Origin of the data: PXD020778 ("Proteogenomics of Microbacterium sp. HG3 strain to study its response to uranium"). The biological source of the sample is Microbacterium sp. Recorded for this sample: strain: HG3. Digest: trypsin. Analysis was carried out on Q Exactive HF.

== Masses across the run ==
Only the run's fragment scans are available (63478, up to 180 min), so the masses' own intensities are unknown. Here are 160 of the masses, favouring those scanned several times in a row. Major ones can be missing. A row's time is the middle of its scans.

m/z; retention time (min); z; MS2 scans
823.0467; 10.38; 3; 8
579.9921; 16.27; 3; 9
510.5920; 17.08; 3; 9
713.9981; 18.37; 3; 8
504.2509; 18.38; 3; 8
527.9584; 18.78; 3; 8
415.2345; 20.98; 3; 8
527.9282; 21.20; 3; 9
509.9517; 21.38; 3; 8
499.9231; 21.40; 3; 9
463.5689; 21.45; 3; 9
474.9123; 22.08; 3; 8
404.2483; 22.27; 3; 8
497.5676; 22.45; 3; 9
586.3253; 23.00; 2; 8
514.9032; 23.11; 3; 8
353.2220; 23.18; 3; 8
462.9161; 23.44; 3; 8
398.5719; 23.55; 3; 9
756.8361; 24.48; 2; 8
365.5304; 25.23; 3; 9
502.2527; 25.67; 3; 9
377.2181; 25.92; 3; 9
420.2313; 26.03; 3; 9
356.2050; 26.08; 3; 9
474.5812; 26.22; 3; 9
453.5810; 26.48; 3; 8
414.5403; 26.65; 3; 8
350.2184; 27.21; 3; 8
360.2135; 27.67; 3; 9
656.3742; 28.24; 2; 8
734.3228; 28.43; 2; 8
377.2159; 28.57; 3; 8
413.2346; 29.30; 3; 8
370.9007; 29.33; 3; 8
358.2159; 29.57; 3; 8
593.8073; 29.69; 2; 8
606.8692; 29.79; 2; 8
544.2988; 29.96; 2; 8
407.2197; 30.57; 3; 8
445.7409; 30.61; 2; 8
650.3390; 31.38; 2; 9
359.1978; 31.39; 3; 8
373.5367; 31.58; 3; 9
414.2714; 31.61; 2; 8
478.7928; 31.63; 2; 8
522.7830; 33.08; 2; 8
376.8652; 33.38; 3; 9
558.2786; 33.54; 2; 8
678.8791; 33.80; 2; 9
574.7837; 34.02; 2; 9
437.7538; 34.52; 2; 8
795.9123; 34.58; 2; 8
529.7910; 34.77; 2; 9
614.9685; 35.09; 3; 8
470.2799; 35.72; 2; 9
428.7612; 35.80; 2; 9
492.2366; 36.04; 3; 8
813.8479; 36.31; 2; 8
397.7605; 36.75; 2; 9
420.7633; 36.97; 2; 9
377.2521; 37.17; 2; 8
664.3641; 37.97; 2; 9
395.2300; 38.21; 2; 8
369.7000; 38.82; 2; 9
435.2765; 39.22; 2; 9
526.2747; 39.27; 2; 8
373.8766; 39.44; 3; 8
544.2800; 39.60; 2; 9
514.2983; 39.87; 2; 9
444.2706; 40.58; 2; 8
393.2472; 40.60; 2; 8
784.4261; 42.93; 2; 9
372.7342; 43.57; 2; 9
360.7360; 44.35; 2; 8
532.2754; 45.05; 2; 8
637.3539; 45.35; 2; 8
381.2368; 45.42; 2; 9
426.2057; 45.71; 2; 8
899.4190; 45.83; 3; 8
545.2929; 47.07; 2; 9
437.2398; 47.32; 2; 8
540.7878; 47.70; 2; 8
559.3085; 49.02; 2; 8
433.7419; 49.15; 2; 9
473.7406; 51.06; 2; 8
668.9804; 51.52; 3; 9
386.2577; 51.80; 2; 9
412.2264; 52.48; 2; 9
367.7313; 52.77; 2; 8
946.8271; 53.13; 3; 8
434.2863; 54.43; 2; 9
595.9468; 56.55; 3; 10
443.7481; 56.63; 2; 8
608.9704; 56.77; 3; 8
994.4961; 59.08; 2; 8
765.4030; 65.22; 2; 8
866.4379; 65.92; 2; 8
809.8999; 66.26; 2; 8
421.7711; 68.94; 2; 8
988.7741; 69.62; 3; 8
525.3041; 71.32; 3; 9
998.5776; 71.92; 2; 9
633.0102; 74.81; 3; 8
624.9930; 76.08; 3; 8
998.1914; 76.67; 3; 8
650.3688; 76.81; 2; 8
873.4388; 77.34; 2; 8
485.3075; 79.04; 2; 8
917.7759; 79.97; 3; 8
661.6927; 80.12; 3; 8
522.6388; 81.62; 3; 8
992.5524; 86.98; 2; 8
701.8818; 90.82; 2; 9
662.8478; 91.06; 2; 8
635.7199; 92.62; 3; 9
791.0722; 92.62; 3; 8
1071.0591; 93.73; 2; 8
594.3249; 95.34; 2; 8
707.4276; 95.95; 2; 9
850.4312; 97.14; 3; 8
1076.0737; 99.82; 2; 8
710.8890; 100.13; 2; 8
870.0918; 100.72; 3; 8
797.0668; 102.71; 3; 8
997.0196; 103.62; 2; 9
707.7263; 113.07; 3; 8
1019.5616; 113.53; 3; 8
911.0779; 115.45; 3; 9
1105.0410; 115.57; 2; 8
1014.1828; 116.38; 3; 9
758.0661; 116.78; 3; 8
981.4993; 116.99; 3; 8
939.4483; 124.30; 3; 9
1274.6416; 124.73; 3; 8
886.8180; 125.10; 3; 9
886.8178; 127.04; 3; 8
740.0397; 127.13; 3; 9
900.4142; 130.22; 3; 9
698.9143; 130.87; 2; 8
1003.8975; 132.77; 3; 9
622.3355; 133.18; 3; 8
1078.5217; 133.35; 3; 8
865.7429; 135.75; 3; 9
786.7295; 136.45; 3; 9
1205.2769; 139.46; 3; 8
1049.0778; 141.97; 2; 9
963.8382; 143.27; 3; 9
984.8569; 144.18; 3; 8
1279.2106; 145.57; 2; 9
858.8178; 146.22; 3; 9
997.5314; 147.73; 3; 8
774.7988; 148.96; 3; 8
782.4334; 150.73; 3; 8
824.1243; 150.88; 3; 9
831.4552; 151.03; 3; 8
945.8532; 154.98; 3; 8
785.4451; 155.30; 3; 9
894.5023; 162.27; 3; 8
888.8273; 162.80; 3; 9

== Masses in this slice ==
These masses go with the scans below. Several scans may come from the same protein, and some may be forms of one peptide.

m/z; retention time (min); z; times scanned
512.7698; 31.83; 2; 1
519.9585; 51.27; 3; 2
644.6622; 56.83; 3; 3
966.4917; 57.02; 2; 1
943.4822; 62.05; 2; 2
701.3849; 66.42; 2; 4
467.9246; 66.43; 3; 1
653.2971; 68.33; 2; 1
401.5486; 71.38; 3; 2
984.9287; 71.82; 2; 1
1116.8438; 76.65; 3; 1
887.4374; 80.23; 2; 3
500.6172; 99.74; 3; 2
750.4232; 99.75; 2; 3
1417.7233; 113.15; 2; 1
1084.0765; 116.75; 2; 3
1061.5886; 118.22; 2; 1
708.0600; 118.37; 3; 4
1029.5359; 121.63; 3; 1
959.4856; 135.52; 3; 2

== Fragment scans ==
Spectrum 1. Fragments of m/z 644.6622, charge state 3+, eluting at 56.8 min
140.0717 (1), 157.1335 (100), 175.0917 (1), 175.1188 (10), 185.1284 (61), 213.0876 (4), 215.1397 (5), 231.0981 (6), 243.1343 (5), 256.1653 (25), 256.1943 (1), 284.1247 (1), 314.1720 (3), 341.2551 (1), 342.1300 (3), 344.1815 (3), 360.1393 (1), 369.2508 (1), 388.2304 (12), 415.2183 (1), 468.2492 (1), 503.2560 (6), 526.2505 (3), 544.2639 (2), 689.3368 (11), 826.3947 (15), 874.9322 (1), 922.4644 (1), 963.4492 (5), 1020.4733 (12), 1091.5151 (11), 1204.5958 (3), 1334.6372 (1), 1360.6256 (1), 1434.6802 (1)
Candidate sequences:
  AIALETELAGHHWDNVR (very strong, 99%)
Peaks accounted for:
140.0717 1 n/a
157.1335 100 a2
175.0917 1 n/a
175.1188 10 y1
185.1284 61 b2
213.0876 4 int(ET-H2O)
215.1397 5 int(LE-CO)
231.0981 6 int(ET)
243.1343 5 int(LE)
256.1653 25 b3
256.1943 1 n/a
284.1247 1 n/a
314.1720 3 int(ALE)
341.2551 1 a4
342.1300 3 int(ETE-H2O)
344.1815 3 int(LET)
360.1393 1 int(ETE)
369.2508 1 b4
388.2304 12 y3
415.2183 1 int(ALET)
468.2492 1 n/a
503.2560 6 y4
526.2505 3 n/a
544.2639 2 n/a
689.3368 11 y5
826.3947 15 y6
874.9322 1 n/a
922.4644 1 y16-NH3++
963.4492 5 y7
1020.4733 12 y8
1091.5151 11 y9
1204.5958 3 y10
1334.6372 1 n/a
1360.6256 1 n/a
1434.6802 1 y12

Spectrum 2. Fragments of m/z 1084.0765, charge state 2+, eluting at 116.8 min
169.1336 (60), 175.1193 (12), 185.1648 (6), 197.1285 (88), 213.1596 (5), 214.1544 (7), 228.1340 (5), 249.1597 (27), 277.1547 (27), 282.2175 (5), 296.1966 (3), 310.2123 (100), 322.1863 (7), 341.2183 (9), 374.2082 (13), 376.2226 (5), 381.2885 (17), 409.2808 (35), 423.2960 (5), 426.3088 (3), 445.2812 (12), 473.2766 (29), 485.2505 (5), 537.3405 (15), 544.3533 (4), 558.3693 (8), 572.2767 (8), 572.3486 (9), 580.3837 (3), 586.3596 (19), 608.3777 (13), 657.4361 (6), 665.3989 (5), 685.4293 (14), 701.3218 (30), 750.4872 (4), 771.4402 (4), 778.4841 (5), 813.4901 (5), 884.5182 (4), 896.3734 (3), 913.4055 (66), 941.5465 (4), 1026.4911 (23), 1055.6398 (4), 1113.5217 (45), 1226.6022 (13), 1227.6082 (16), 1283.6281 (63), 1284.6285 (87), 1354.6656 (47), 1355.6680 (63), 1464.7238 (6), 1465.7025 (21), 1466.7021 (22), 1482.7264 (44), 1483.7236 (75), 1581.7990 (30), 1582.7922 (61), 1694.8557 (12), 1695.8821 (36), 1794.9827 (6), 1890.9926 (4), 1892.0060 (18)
Candidate sequences:
  YLPVLVQAGLSLPDESYFR (very strong, 99%)
Peaks accounted for:
169.1336 60 int(PV-CO)
175.1193 12 y1
185.1648 6 int(VL-CO)
197.1285 88 int(PV)
213.1596 5 int(VL)
214.1544 7 n/a
228.1340 5 int(VQ)
249.1597 27 a2
277.1547 27 b2
282.2175 5 n/a
296.1966 3 n/a
310.2123 100 int(LPV)
322.1863 7 y2
341.2183 9 int(LVQ)
374.2082 13 b3
376.2226 5 n/a
381.2885 17 n/a
409.2808 35 int(PVLV)
423.2960 5 int(LPVL)
426.3088 3 n/a
445.2812 12 a4
473.2766 29 b4
485.2505 5 y3
537.3405 15 int(PVLVQ)
544.3533 4 n/a
558.3693 8 a5
572.2767 8 y4
572.3486 9 n/a
580.3837 3 n/a
586.3596 19 b5
608.3777 13 int(PVLVQA)
657.4361 6 a6
665.3989 5 n/a
685.4293 14 b6
701.3218 30 y5
750.4872 4 n/a
771.4402 4 n/a
778.4841 5 n/a
813.4901 5 b7
884.5182 4 b8
896.3734 3 y7-NH3
913.4055 66 y7
941.5465 4 b9
1026.4911 23 y8
1055.6398 4 n/a
1113.5217 45 y9
1226.6022 13 y10
1227.6082 16 y10 isotope
1283.6281 63 y11
1284.6285 87 y11 isotope
1354.6656 47 y12
1355.6680 63 y12 isotope
1464.7238 6 y13-H2O
1465.7025 21 y13-NH3
1466.7021 22 y13-NH3 isotope
1482.7264 44 y13
1483.7236 75 y13 isotope
1581.7990 30 y14
1582.7922 61 n/a
1694.8557 12 n/a
1695.8821 36 n/a
1794.9827 6 n/a
1890.9926 4 y17
1892.0060 18 n/a

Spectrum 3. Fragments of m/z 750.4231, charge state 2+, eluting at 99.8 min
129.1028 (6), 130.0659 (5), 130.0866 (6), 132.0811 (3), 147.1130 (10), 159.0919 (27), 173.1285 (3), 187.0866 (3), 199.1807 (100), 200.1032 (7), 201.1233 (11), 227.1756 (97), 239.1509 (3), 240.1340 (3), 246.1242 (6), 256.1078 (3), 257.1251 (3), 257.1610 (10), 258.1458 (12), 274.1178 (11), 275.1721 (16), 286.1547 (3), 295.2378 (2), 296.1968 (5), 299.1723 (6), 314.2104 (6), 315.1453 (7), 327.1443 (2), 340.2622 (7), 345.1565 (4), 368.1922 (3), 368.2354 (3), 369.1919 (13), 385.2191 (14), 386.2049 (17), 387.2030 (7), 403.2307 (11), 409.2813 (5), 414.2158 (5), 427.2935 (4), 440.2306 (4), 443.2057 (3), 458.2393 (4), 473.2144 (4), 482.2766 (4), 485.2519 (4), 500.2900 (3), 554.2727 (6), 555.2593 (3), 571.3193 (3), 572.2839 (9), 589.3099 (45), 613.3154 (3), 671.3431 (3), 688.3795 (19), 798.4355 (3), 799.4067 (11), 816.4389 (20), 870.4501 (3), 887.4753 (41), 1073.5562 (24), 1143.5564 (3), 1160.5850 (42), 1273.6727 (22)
Candidate sequences:
  LLLSWAQVWQQK (very strong, 99%)
Peaks accounted for:
129.1028 6 y1-H2O
130.0659 5 n/a
130.0866 6 y1-NH3
132.0811 3 n/a
147.1130 10 y1
159.0919 27 Imm-W
173.1285 3 int(LS-CO)
187.0866 3 n/a
199.1807 100 a2
200.1032 7 int(AQ)
201.1233 11 int(LS)
227.1756 97 b2
239.1509 3 n/a
240.1340 3 n/a
246.1242 6 int(SW-CO)
256.1078 3 int(SW-H2O)
257.1251 3 int(QQ)
257.1610 10 y2-H2O
258.1458 12 y2-NH3
274.1178 11 int(SW)
275.1721 16 y2
286.1547 3 int(VW)
295.2378 2 n/a
296.1968 5 int(LLS-H2O)
299.1723 6 int(AQV)
314.2104 6 int(LLS)
315.1453 7 int(WQ)
327.1443 2 int(SWA-H2O)
340.2622 7 b3
345.1565 4 int(SWA)
368.1922 3 n/a
368.2354 3 n/a
369.1919 13 int(LSW-H2O)
385.2191 14 y3-H2O
386.2049 17 y3-NH3
387.2030 7 int(LSW)
403.2307 11 y3
409.2813 5 b4-H2O
414.2158 5 int(QVW)
427.2935 4 b4
440.2306 4 n/a
443.2057 3 int(WQQ)
458.2393 4 int(LSWA)
473.2144 4 int(SWAQ)
482.2766 4 n/a
485.2519 4 int(WAQV)
500.2900 3 int(LLSW)
554.2727 6 n/a
555.2593 3 n/a
571.3193 3 n/a
572.2839 9 y4-NH3
589.3099 45 y4
613.3154 3 n/a
671.3431 3 n/a
688.3795 19 y5
798.4355 3 n/a
799.4067 11 y6-NH3
816.4389 20 y6
870.4501 3 y7-NH3
887.4753 41 y7
1073.5562 24 y8
1143.5564 3 y9-NH3
1160.5850 42 y9
1273.6727 22 y10

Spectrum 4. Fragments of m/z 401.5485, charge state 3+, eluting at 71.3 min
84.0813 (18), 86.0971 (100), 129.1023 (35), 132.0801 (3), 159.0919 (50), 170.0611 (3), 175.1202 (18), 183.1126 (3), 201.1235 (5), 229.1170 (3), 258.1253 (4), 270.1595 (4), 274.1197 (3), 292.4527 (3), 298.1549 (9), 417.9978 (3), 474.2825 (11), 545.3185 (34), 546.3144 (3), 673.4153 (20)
Candidate sequences:
  LDDWKAWLR (very strong, 99%)
Peaks accounted for:
84.0813 18 Imm-K-NH3
86.0971 100 Imm-L/I
129.1023 35 n/a
132.0801 3 n/a
159.0919 50 Imm-W
170.0611 3 n/a
175.1202 18 y1
183.1126 3 n/a
201.1235 5 a2
229.1170 3 b2
258.1253 4 int(AW)
270.1595 4 n/a
274.1197 3 n/a
292.4527 3 n/a
298.1549 9 n/a
417.9978 3 n/a
474.2825 11 y3
545.3185 34 y4
546.3144 3 n/a
673.4153 20 y5

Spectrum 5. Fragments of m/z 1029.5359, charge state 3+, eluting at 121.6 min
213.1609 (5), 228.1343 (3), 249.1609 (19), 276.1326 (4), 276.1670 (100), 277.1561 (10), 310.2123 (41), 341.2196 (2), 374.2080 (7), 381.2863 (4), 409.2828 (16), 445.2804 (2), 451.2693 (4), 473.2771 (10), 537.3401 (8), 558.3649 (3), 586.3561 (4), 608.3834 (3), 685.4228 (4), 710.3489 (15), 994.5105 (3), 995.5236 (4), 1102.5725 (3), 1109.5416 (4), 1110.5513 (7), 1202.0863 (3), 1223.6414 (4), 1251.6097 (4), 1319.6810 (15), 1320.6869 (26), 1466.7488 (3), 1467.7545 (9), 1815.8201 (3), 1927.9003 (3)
Relative to scan 2, the neutral mass is about 919.45 Da heavier. Shared peaks include scan 2's b2, b3, b4, b5 and b6.
Candidate sequences:
  YLPVLVQAGLSLPDESYFRLDTFADTR (strong, 90%)
Peaks accounted for:
213.1609 5 int(VL)
228.1343 3 int(VQ)
249.1609 19 a2
276.1326 4 n/a
276.1670 100 y2
277.1561 10 b2
310.2123 41 int(LPV)
341.2196 2 int(LVQ)
374.2080 7 b3
381.2863 4 n/a
409.2828 16 int(PVLV)
445.2804 2 a4
451.2693 4 n/a
473.2771 10 b4
537.3401 8 int(PVLVQ)
558.3649 3 a5
586.3561 4 b5
608.3834 3 n/a
685.4228 4 b6
710.3489 15 y6
994.5105 3 n/a
995.5236 4 n/a
1102.5725 3 n/a
1109.5416 4 n/a
1110.5513 7 n/a
1202.0863 3 n/a
1223.6414 4 n/a
1251.6097 4 n/a
1319.6810 15 n/a
1320.6869 26 n/a
1466.7488 3 n/a
1467.7545 9 n/a
1815.8201 3 y15-NH3
1927.9003 3 n/a

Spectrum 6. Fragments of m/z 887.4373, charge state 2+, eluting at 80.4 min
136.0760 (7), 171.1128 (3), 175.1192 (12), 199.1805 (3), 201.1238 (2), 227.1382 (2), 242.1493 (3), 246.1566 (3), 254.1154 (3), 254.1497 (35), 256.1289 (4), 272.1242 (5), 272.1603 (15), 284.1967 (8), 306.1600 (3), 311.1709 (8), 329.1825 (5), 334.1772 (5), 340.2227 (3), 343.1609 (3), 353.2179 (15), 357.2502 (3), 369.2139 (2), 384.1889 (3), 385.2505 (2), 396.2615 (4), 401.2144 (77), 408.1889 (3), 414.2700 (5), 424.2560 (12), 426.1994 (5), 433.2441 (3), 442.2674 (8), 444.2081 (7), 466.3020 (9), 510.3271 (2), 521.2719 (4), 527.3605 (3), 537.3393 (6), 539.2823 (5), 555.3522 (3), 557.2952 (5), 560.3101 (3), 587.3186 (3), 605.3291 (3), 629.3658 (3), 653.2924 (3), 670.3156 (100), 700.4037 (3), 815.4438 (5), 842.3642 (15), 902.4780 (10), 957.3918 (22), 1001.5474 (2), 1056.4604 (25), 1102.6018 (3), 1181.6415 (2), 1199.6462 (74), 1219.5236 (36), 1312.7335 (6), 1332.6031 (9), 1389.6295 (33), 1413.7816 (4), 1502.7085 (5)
Candidate sequences:
  ASIIGLYVDGDPGDPER (very strong, 99%)
Peaks accounted for:
136.0760 7 Imm-Y
171.1128 3 int(IG)
175.1192 12 y1
199.1805 3 n/a
201.1238 2 int(SI)
227.1382 2 n/a
242.1493 3 n/a
246.1566 3 n/a
254.1154 3 n/a
254.1497 35 b3-H2O
256.1289 4 n/a
272.1242 5 int(VDG)
272.1603 15 b3
284.1967 8 int(IIG)
306.1600 3 n/a
311.1709 8 n/a
329.1825 5 n/a
334.1772 5 int(GLY)
340.2227 3 n/a
343.1609 3 n/a
353.2179 15 n/a
357.2502 3 n/a
369.2139 2 n/a
384.1889 3 y3-NH3
385.2505 2 n/a
396.2615 4 n/a
401.2144 77 y3
408.1889 3 n/a
414.2700 5 a5
424.2560 12 b5-H2O
426.1994 5 n/a
433.2441 3 int(GLYV)
442.2674 8 b5
444.2081 7 n/a
466.3020 9 n/a
510.3271 2 n/a
521.2719 4 n/a
527.3605 3 n/a
537.3393 6 b6-H2O
539.2823 5 n/a
555.3522 3 b6
557.2952 5 n/a
560.3101 3 n/a
587.3186 3 n/a
605.3291 3 n/a
629.3658 3 n/a
653.2924 3 y6-NH3
670.3156 100 y6
700.4037 3 b7-H2O
815.4438 5 n/a
842.3642 15 y8
902.4780 10 n/a
957.3918 22 y9
1001.5474 2 n/a
1056.4604 25 y10
1102.6018 3 n/a
1181.6415 2 n/a
1199.6462 74 n/a
1219.5236 36 y11
1312.7335 6 n/a
1332.6031 9 y12
1389.6295 33 y13
1413.7816 4 n/a
1502.7085 5 y14

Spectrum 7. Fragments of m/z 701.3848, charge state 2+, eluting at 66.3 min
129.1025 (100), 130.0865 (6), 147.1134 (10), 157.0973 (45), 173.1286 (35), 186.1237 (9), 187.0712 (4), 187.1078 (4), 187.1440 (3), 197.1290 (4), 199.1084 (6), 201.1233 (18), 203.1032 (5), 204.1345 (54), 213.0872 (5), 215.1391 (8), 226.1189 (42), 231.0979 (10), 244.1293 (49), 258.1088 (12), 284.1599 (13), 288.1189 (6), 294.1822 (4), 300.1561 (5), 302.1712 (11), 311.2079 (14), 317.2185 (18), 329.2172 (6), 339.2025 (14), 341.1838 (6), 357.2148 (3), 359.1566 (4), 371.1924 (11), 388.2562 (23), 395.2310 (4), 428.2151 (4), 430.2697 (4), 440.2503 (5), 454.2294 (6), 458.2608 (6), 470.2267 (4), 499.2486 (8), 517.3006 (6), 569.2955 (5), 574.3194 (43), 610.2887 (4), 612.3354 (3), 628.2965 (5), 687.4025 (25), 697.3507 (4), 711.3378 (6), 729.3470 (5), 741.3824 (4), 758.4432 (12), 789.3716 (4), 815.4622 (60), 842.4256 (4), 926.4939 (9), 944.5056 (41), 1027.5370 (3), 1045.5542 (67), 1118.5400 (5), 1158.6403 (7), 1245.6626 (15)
Candidate sequences:
  GVSLTEGALGEAIGK (very strong, 99%)
Peaks accounted for:
129.1025 100 a2
130.0865 6 y1-NH3
147.1134 10 y1
157.0973 45 b2
173.1286 35 int(SL-CO)
186.1237 9 y2-H2O
187.0712 4 int(EG)
187.1078 4 y2-NH3
187.1440 3 int(LT-CO)
197.1290 4 int(LT-H2O)
199.1084 6 n/a
201.1233 18 int(SL)
203.1032 5 int(TE-CO)
204.1345 54 y2
213.0872 5 int(TE-H2O)
215.1391 8 int(LT)
226.1189 42 b3-H2O
231.0979 10 int(TE)
244.1293 49 b3
258.1088 12 int(EGA)
284.1599 13 int(SLT-H2O)
288.1189 6 int(TEG)
294.1822 4 n/a
300.1561 5 int(LGE)
302.1712 11 int(SLT)
311.2079 14 n/a
317.2185 18 y3
329.2172 6 a4
339.2025 14 b4-H2O
341.1838 6 n/a
357.2148 3 b4
359.1566 4 int(TEGA)
371.1924 11 int(EGAL)
388.2562 23 y4
395.2310 4 n/a
428.2151 4 n/a
430.2697 4 a5
440.2503 5 b5-H2O
454.2294 6 n/a
458.2608 6 b5
470.2267 4 n/a
499.2486 8 n/a
517.3006 6 y5
569.2955 5 b6-H2O
574.3194 43 y6
610.2887 4 n/a
612.3354 3 n/a
628.2965 5 n/a
687.4025 25 y7
697.3507 4 b8-H2O
711.3378 6 n/a
729.3470 5 n/a
741.3824 4 n/a
758.4432 12 y8
789.3716 4 n/a
815.4622 60 y9
842.4256 4 n/a
926.4939 9 y10-H2O
944.5056 41 y10
1027.5370 3 y11-H2O
1045.5542 67 y11
1118.5400 5 n/a
1158.6403 7 y12
1245.6626 15 y13

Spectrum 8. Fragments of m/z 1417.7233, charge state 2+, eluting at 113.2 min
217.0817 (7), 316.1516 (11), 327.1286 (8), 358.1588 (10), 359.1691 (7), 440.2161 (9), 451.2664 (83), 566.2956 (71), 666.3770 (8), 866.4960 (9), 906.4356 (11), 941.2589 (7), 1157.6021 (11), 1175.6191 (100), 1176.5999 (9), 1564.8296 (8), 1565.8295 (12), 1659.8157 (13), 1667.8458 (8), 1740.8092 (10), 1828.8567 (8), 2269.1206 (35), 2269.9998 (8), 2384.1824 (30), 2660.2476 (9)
Candidate sequences:
  TDVLPVGLALDEFSSDIRPQDDLYR (strong, 90%)
Peaks accounted for:
217.0817 7 b2
316.1516 11 b3
327.1286 8 n/a
358.1588 10 int(LDE)
359.1691 7 n/a
440.2161 9 n/a
451.2664 83 y3
566.2956 71 y4
666.3770 8 n/a
866.4960 9 b9
906.4356 11 y7
941.2589 7 n/a
1157.6021 11 y9-H2O
1175.6191 100 y9
1176.5999 9 n/a
1564.8296 8 n/a
1565.8295 12 n/a
1659.8157 13 b16
1667.8458 8 n/a
1740.8092 10 y14
1828.8567 8 n/a
2269.1206 35 b21
2269.9998 8 n/a
2384.1824 30 b22
2660.2476 9 n/a

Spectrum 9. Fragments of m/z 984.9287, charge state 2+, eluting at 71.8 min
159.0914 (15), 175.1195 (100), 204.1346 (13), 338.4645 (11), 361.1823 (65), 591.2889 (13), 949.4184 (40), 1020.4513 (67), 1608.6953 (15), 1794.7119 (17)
Candidate sequences:
  YDGDGRLQDWWTDADR (weak, 60%)
  none of these (weak, 40%)
Peaks accounted for:
159.0914 15 Imm-W
175.1195 100 y1
204.1346 13 n/a
338.4645 11 n/a
361.1823 65 y3
591.2889 13 n/a
949.4184 40 y7
1020.4513 67 b9
1608.6953 15 b13
1794.7119 17 b15

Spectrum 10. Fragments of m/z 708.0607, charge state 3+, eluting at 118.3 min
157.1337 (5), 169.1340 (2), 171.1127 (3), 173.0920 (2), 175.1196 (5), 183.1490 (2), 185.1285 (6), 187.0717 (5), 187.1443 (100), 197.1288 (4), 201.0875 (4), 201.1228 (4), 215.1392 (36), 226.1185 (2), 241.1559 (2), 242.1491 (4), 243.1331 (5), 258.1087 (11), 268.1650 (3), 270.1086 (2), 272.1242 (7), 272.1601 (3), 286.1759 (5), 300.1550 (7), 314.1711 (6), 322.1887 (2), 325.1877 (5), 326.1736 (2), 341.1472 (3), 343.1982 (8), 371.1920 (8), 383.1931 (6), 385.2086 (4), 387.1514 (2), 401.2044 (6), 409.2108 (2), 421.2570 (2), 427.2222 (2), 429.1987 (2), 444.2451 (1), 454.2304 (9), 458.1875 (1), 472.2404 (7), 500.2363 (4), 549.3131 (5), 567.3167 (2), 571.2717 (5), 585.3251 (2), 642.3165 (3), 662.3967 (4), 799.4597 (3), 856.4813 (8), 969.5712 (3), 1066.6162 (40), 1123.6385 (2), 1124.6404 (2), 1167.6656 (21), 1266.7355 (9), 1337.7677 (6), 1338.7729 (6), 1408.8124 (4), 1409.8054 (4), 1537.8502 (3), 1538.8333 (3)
Candidate sequences:
  TLADAIEAAVTPLGHLQVFR (very strong, 99%)
Peaks accounted for:
157.1337 5 int(LA-CO)
169.1340 2 n/a
171.1127 3 int(AV)
173.0920 2 int(EA-CO)
175.1196 5 y1
183.1490 2 n/a
185.1285 6 int(LA)
187.0717 5 int(AD)
187.1443 100 a2
197.1288 4 b2-H2O
201.0875 4 int(EA)
201.1228 4 int(VT)
215.1392 36 b2
226.1185 2 n/a
241.1559 2 n/a
242.1491 4 int(LQ)
243.1331 5 int(IE)
258.1087 11 int(ADA)
268.1650 3 b3-H2O
270.1086 2 n/a
272.1242 7 int(EAA)
272.1601 3 int(AVT)
286.1759 5 b3
300.1550 7 int(LAD)
314.1711 6 int(AIE)
322.1887 2 y2
325.1877 5 n/a
326.1736 2 n/a
341.1472 3 n/a
343.1982 8 int(AAVT)
371.1920 8 int(LADA)
383.1931 6 b4-H2O
385.2086 4 int(AIEA)
387.1514 2 n/a
401.2044 6 b4
409.2108 2 n/a
421.2570 2 y3
427.2222 2 n/a
429.1987 2 int(DAIE)
444.2451 1 a5
454.2304 9 b5-H2O
458.1875 1 n/a
472.2404 7 b5
500.2363 4 n/a
549.3131 5 y4
567.3167 2 b6-H2O
571.2717 5 n/a
585.3251 2 b6
642.3165 3 n/a
662.3967 4 y5
799.4597 3 y6
856.4813 8 y7
969.5712 3 y8
1066.6162 40 y9
1123.6385 2 n/a
1124.6404 2 n/a
1167.6656 21 y10
1266.7355 9 y11
1337.7677 6 y12
1338.7729 6 y12 isotope
1408.8124 4 y13
1409.8054 4 y13 isotope
1537.8502 3 y14
1538.8333 3 n/a

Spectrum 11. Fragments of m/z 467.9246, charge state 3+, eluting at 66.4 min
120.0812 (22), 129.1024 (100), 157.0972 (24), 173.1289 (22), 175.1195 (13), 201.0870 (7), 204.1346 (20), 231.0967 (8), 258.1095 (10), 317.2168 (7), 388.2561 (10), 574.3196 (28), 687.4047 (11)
Same neutral mass as scan 7, in a different charge state and at about the same time. Shared peaks include scan 7's b2, y2, y3, y4, y6 and y7.
Candidate sequences:
  GVSLTEGALGEAIGK (strong, 90%)
Peaks accounted for:
120.0812 22 n/a
129.1024 100 a2
157.0972 24 b2
173.1289 22 n/a
175.1195 13 n/a
201.0870 7 int(EA)
204.1346 20 y2
231.0967 8 int(TE)
258.1095 10 int(EGA)
317.2168 7 y3
388.2561 10 y4
574.3196 28 y6
687.4047 11 y7

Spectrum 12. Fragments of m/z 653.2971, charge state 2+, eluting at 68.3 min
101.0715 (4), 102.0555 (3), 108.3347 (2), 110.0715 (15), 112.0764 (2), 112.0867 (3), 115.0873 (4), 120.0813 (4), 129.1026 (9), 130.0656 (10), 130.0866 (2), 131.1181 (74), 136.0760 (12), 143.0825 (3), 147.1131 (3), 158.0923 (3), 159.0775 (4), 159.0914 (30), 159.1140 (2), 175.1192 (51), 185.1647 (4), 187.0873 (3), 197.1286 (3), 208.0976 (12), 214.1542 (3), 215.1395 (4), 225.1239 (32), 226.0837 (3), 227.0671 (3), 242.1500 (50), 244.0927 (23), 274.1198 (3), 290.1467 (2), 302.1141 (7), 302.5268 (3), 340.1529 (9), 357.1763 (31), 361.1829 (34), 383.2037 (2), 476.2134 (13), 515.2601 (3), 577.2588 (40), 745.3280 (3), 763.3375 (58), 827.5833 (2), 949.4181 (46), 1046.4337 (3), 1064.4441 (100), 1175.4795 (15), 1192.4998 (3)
Candidate sequences:
  LQDWWTDADR (very strong, 99%)
Peaks accounted for:
101.0715 4 Imm-Q
102.0555 3 n/a
108.3347 2 n/a
110.0715 15 n/a
112.0764 2 n/a
112.0867 3 Imm-R-NH3
115.0873 4 n/a
120.0813 4 n/a
129.1026 9 n/a
130.0656 10 n/a
130.0866 2 n/a
131.1181 74 n/a
136.0760 12 n/a
143.0825 3 n/a
147.1131 3 n/a
158.0923 3 y1-NH3
159.0775 4 n/a
159.0914 30 Imm-W
159.1140 2 n/a
175.1192 51 y1
185.1647 4 n/a
187.0873 3 n/a
197.1286 3 n/a
208.0976 12 n/a
214.1542 3 a2
215.1395 4 n/a
225.1239 32 b2-NH3
226.0837 3 n/a
227.0671 3 n/a
242.1500 50 b2
244.0927 23 int(QD)
274.1198 3 int(DW-CO)
290.1467 2 y2
302.1141 7 int(DW)
302.5268 3 n/a
340.1529 9 b3-NH3
357.1763 31 b3
361.1829 34 y3
383.2037 2 n/a
476.2134 13 y4
515.2601 3 n/a
577.2588 40 y5
745.3280 3 y6-H2O
763.3375 58 y6
827.5833 2 n/a
949.4181 46 y7
1046.4337 3 y8-H2O
1064.4441 100 y8
1175.4795 15 y9-NH3
1192.4998 3 y9

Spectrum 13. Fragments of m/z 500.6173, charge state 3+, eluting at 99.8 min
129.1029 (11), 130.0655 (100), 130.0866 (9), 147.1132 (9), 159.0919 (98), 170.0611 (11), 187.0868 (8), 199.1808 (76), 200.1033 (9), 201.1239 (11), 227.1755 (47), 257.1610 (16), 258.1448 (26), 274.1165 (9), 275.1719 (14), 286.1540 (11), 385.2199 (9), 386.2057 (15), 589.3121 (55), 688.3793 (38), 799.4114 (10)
The same neutral mass as scan 3, at another charge and at about the same time. Shared peaks include scan 3's b2, y1, y2, y4 and y5.
Candidate sequences:
  LLLSWAQVWQQK (strong, 90%)
Peaks accounted for:
129.1029 11 y1-H2O
130.0655 100 n/a
130.0866 9 y1-NH3
147.1132 9 y1
159.0919 98 Imm-W
170.0611 11 n/a
187.0868 8 n/a
199.1808 76 a2
200.1033 9 int(AQ)
201.1239 11 int(LS)
227.1755 47 b2
257.1610 16 y2-H2O
258.1448 26 y2-NH3
274.1165 9 n/a
275.1719 14 y2
286.1540 11 int(VW)
385.2199 9 y3-H2O
386.2057 15 y3-NH3
589.3121 55 y4
688.3793 38 y5
799.4114 10 y6-NH3

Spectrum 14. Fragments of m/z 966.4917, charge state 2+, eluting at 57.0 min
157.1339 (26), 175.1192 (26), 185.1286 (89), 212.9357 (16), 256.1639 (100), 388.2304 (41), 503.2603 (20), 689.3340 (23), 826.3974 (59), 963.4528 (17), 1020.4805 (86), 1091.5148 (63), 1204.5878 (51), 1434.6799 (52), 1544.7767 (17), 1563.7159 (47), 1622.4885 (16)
Same neutral mass as scan 1, in a different charge state and at about the same time. Shared peaks include that scan's y4, y5, y6, y7, y8, y9, y10 and y12.
Candidate sequences:
  AIALETELAGHHWDNVR (very strong, 99%)
Peaks accounted for:
157.1339 26 a2
175.1192 26 y1
185.1286 89 b2
212.9357 16 n/a
256.1639 100 b3
388.2304 41 y3
503.2603 20 y4
689.3340 23 y5
826.3974 59 y6
963.4528 17 y7
1020.4805 86 y8
1091.5148 63 y9
1204.5878 51 y10
1434.6799 52 y12
1544.7767 17 b14
1563.7159 47 y13
1622.4885 16 n/a

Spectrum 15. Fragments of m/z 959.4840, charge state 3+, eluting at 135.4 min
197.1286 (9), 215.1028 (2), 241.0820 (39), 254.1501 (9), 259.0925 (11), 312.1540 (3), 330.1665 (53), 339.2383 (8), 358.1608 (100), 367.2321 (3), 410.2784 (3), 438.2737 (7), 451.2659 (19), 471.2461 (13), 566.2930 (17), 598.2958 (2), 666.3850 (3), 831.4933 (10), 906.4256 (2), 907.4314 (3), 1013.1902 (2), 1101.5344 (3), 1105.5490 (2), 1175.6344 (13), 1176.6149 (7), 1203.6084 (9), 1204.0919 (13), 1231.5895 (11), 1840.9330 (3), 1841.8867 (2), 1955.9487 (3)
Against scan 8, this peptide measures about 42.00 Da heavier. Recurring here: that scan's y3, y4, y7 and y9.
Candidate sequences:
  (+42.01)-TDVLPVGLALDEFSSDIRPQDDLYR (strong, 90%)
Peaks accounted for:
197.1286 9 int(PV)
215.1028 2 int(DV)
241.0820 39 b2-H2O
254.1501 9 int(PVG)
259.0925 11 b2
312.1540 3 n/a
330.1665 53 a3
339.2383 8 n/a
358.1608 100 b3
367.2321 3 int(LPVG)
410.2784 3 n/a
438.2737 7 int(PVGLA)
451.2659 19 y3
471.2461 13 b4
566.2930 17 y4
598.2958 2 n/a
666.3850 3 n/a
831.4933 10 n/a
906.4256 2 y7
907.4314 3 n/a
1013.1902 2 n/a
1101.5344 3 n/a
1105.5490 2 y19++
1175.6344 13 y9
1176.6149 7 n/a
1203.6084 9 y21++
1204.0919 13 n/a
1231.5895 11 n/a
1840.9330 3 n/a
1841.8867 2 n/a
1955.9487 3 n/a

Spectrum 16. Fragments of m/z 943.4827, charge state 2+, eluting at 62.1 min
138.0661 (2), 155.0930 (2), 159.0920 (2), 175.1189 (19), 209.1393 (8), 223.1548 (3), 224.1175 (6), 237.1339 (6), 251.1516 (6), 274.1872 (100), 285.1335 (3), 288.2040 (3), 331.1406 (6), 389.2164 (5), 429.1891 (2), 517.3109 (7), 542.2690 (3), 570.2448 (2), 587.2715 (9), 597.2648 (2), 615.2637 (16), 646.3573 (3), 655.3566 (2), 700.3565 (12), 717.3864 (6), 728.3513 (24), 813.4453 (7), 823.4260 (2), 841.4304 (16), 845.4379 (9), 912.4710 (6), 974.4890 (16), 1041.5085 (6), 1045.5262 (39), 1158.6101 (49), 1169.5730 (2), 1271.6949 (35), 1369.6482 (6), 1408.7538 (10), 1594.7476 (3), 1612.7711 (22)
Candidate sequences:
  WGSFHLLAEQAEKDVR (very strong, 99%)
Peaks accounted for:
138.0661 2 n/a
155.0930 2 n/a
159.0920 2 Imm-W
175.1189 19 y1
209.1393 8 n/a
223.1548 3 int(HL-CO)
224.1175 6 n/a
237.1339 6 n/a
251.1516 6 int(HL)
274.1872 100 y2
285.1335 3 int(FH)
288.2040 3 n/a
331.1406 6 b3
389.2164 5 y3
429.1891 2 int(GSFH)
517.3109 7 y4
542.2690 3 n/a
570.2448 2 n/a
587.2715 9 a5
597.2648 2 n/a
615.2637 16 b5
646.3573 3 y5
655.3566 2 n/a
700.3565 12 y6-NH3
717.3864 6 y6
728.3513 24 b6
813.4453 7 a7
823.4260 2 b7-H2O
841.4304 16 b7
845.4379 9 y7
912.4710 6 b8
974.4890 16 y8
1041.5085 6 b9
1045.5262 39 y9
1158.6101 49 y10
1169.5730 2 b10
1271.6949 35 y11
1369.6482 6 b12
1408.7538 10 y12
1594.7476 3 b14-H2O
1612.7711 22 b14

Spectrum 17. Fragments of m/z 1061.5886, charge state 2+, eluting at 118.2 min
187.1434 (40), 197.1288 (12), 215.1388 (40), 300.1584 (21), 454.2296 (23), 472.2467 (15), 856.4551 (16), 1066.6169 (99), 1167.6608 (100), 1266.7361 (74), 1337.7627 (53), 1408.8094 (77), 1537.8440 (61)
Same neutral mass as scan 10, at another charge and at about the same time. Shared peaks include that scan's b2, b5, y9, y10, y11, y12, y13 and y14.
Candidate sequences:
  TLADAIEAAVTPLGHLQVFR (strong, 90%)
Peaks accounted for:
187.1434 40 a2
197.1288 12 b2-H2O
215.1388 40 b2
300.1584 21 int(LAD)
454.2296 23 b5-H2O
472.2467 15 b5
856.4551 16 b9
1066.6169 99 y9
1167.6608 100 y10
1266.7361 74 y11
1337.7627 53 y12
1408.8094 77 y13
1537.8440 61 y14

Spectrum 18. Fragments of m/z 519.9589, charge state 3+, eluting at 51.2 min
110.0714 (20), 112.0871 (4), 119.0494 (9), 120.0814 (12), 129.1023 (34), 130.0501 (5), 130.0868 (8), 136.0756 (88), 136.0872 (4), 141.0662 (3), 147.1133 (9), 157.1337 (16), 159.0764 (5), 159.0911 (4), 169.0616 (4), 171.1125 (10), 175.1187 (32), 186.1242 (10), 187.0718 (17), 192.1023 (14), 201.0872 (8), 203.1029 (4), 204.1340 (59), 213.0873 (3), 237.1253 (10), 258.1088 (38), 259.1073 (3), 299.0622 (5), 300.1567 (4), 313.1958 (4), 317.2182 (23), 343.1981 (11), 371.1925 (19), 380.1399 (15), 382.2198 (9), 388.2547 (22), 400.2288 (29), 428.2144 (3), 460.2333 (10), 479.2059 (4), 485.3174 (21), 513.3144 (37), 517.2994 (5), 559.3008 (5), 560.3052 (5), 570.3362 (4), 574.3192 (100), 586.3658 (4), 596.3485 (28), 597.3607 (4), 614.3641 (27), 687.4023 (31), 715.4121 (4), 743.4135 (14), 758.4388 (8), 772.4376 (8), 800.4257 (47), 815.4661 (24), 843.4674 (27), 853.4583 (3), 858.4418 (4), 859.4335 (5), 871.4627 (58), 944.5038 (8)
Against scan 7, this peptide measures about 156.10 Da heavier. Shared peaks include that scan's y3, y4, y5, y6, y7, y8, y9 and y10. Moved by the same mass: that scan's b2 to 313.20 (b3 here), b3 to 400.23 (b4 here), b4 to 513.31 (b5 here), b5 to 614.36 (b6 here).
Candidate sequences:
  RGVSLTEGALGEAIGK (very strong, 99%)
Peaks accounted for:
110.0714 20 n/a
112.0871 4 Imm-R-NH3
119.0494 9 n/a
120.0814 12 n/a
129.1023 34 y1-H2O
130.0501 5 n/a
130.0868 8 y1-NH3
136.0756 88 n/a
136.0872 4 n/a
141.0662 3 n/a
147.1133 9 y1
157.1337 16 n/a
159.0764 5 int(EG-CO)
159.0911 4 n/a
169.0616 4 int(EG-H2O)
171.1125 10 int(LG)
175.1187 32 n/a
186.1242 10 y2-H2O
187.0718 17 int(EG)
192.1023 14 b4-NH3++
201.0872 8 int(EA)
203.1029 4 n/a
204.1340 59 y2
213.0873 3 n/a
237.1253 10 n/a
258.1088 38 int(EGA)
259.1073 3 n/a
299.0622 5 n/a
300.1567 4 int(LGE)
313.1958 4 b3
317.2182 23 y3
343.1981 11 n/a
371.1925 19 int(EGAL)
380.1399 15 n/a
382.2198 9 b4-H2O
388.2547 22 y4
400.2288 29 b4
428.2144 3 n/a
460.2333 10 n/a
479.2059 4 n/a
485.3174 21 a5
513.3144 37 b5
517.2994 5 y5
559.3008 5 n/a
560.3052 5 n/a
570.3362 4 n/a
574.3192 100 y6
586.3658 4 a6
596.3485 28 b6-H2O
597.3607 4 n/a
614.3641 27 b6
687.4023 31 y7
715.4121 4 n/a
743.4135 14 n/a
758.4388 8 y8
772.4376 8 n/a
800.4257 47 b8
815.4661 24 y9
843.4674 27 a9
853.4583 3 b9-H2O
858.4418 4 n/a
859.4335 5 n/a
871.4627 58 b9
944.5038 8 y10

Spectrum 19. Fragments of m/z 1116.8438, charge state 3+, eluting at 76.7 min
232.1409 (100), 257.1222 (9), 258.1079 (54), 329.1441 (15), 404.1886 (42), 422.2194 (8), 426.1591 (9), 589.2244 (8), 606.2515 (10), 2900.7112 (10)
Candidate sequences:
  DAAANYGGIGAVIGHEIGHGFDDQGSRYDGDGR isolated at M+1 (weak, 60%)
  none of these (weak, 40%)
Peaks accounted for:
232.1409 100 y2
257.1222 9 int(AAN)
258.1079 54 b3
329.1441 15 b4
404.1886 42 y4
422.2194 8 n/a
426.1591 9 b5-NH3
589.2244 8 b6-NH3
606.2515 10 b6
2900.7112 10 n/a

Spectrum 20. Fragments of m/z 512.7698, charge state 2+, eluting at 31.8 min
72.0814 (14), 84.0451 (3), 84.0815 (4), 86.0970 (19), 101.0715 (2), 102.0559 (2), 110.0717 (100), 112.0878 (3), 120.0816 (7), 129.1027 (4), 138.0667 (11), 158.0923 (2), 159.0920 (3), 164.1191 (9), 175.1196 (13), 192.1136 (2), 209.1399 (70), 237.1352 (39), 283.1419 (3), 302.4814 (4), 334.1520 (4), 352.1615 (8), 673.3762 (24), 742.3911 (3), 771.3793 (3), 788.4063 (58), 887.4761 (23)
Candidate sequences:
  HVN(+0.98)GAWLAR (moderate, 65%)
  HVN(+0.98)GAWIAR (very weak, 30%)
Peaks accounted for, taking the likeliest candidate:
72.0814 14 Imm-V
84.0451 3 n/a
84.0815 4 n/a
86.0970 19 Imm-L/I
101.0715 2 n/a
102.0559 2 n/a
110.0717 100 Imm-H
112.0878 3 Imm-R-NH3
120.0816 7 n/a
129.1027 4 n/a
138.0667 11 n/a
158.0923 2 y1-NH3
159.0920 3 Imm-W
164.1191 9 n/a
175.1196 13 y1
192.1136 2 n/a
209.1399 70 a2
237.1352 39 b2
283.1419 3 n/a
302.4814 4 n/a
334.1520 4 b3-H2O
352.1615 8 b3
673.3762 24 y6
742.3911 3 n/a
771.3793 3 y7-NH3
788.4063 58 y7
887.4761 23 y8

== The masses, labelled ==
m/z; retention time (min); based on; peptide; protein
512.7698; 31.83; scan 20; HVN(+0.98)GAWLAR (I or L uncertain); Peptidase M13 (A0ACD4B510)
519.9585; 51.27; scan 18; RGVSLTEGALGEAIGK; Peptidase M13 (A0ACD4B510)
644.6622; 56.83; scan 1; AIALETELAGHHWDNVR; Peptidase M13 (A0ACD4B510)
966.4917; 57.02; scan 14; AIALETELAGHHWDNVR; Peptidase M13 (A0ACD4B510)
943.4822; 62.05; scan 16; WGSFHLLAEQAEKDVR; Peptidase M13 (A0ACD4B510)
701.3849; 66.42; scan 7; GVSLTEGALGEAIGK; Peptidase M13 (A0ACD4B510)
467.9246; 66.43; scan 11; GVSLTEGALGEAIGK; Peptidase M13 (A0ACD4B510)
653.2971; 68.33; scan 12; LQDWWTDADR; Peptidase M13 (A0ACD4B510)
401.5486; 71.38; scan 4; LDDWKAWLR; Peptidase M13 (A0ACD4B510)
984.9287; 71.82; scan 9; YDGDGRLQDWWTDADR (uncertain); Peptidase M13 (A0ACD4B510), if the peptide is right
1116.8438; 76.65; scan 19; DAAANYGGIGAVIGHEIGHGFDDQGSRYDGDGR isolated at M+1 (uncertain); Peptidase M13 (A0ACD4B510), if the peptide is right
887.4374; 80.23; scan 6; ASIIGLYVDGDPGDPER; Peptidase M13 (A0ACD4B510)
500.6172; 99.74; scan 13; LLLSWAQVWQQK; Peptidase M13 (A0ACD4B510)
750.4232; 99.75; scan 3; LLLSWAQVWQQK; Peptidase M13 (A0ACD4B510)
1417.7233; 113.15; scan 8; TDVLPVGLALDEFSSDIRPQDDLYR; Peptidase M13 (A0ACD4B510)
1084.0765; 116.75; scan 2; YLPVLVQAGLSLPDESYFR; Peptidase M13 (A0ACD4B510)
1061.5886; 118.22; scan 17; TLADAIEAAVTPLGHLQVFR; -
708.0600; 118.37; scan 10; TLADAIEAAVTPLGHLQVFR; -
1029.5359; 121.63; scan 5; YLPVLVQAGLSLPDESYFRLDTFADTR; Peptidase M13 (A0ACD4B510)
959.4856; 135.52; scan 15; (+42.01)-TDVLPVGLALDEFSSDIRPQDDLYR; Peptidase M13 (A0ACD4B510)

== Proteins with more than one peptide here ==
- Scans 1, 2, 3, 4, 5, 6, 7, 8, 11, 12, 13, 14, 15, 16, 18 and 20: 12 peptides of Peptidase M13 (NMQ05_16415, A0ACD4B510, Microbacterium maritypicum). These scans cover residues 2-35, 45-60, 128-171, 197-213, 275-283, 322-337, 507-516 and 588-599 of its 654 residues. Scans 9 and 19 may belong here too.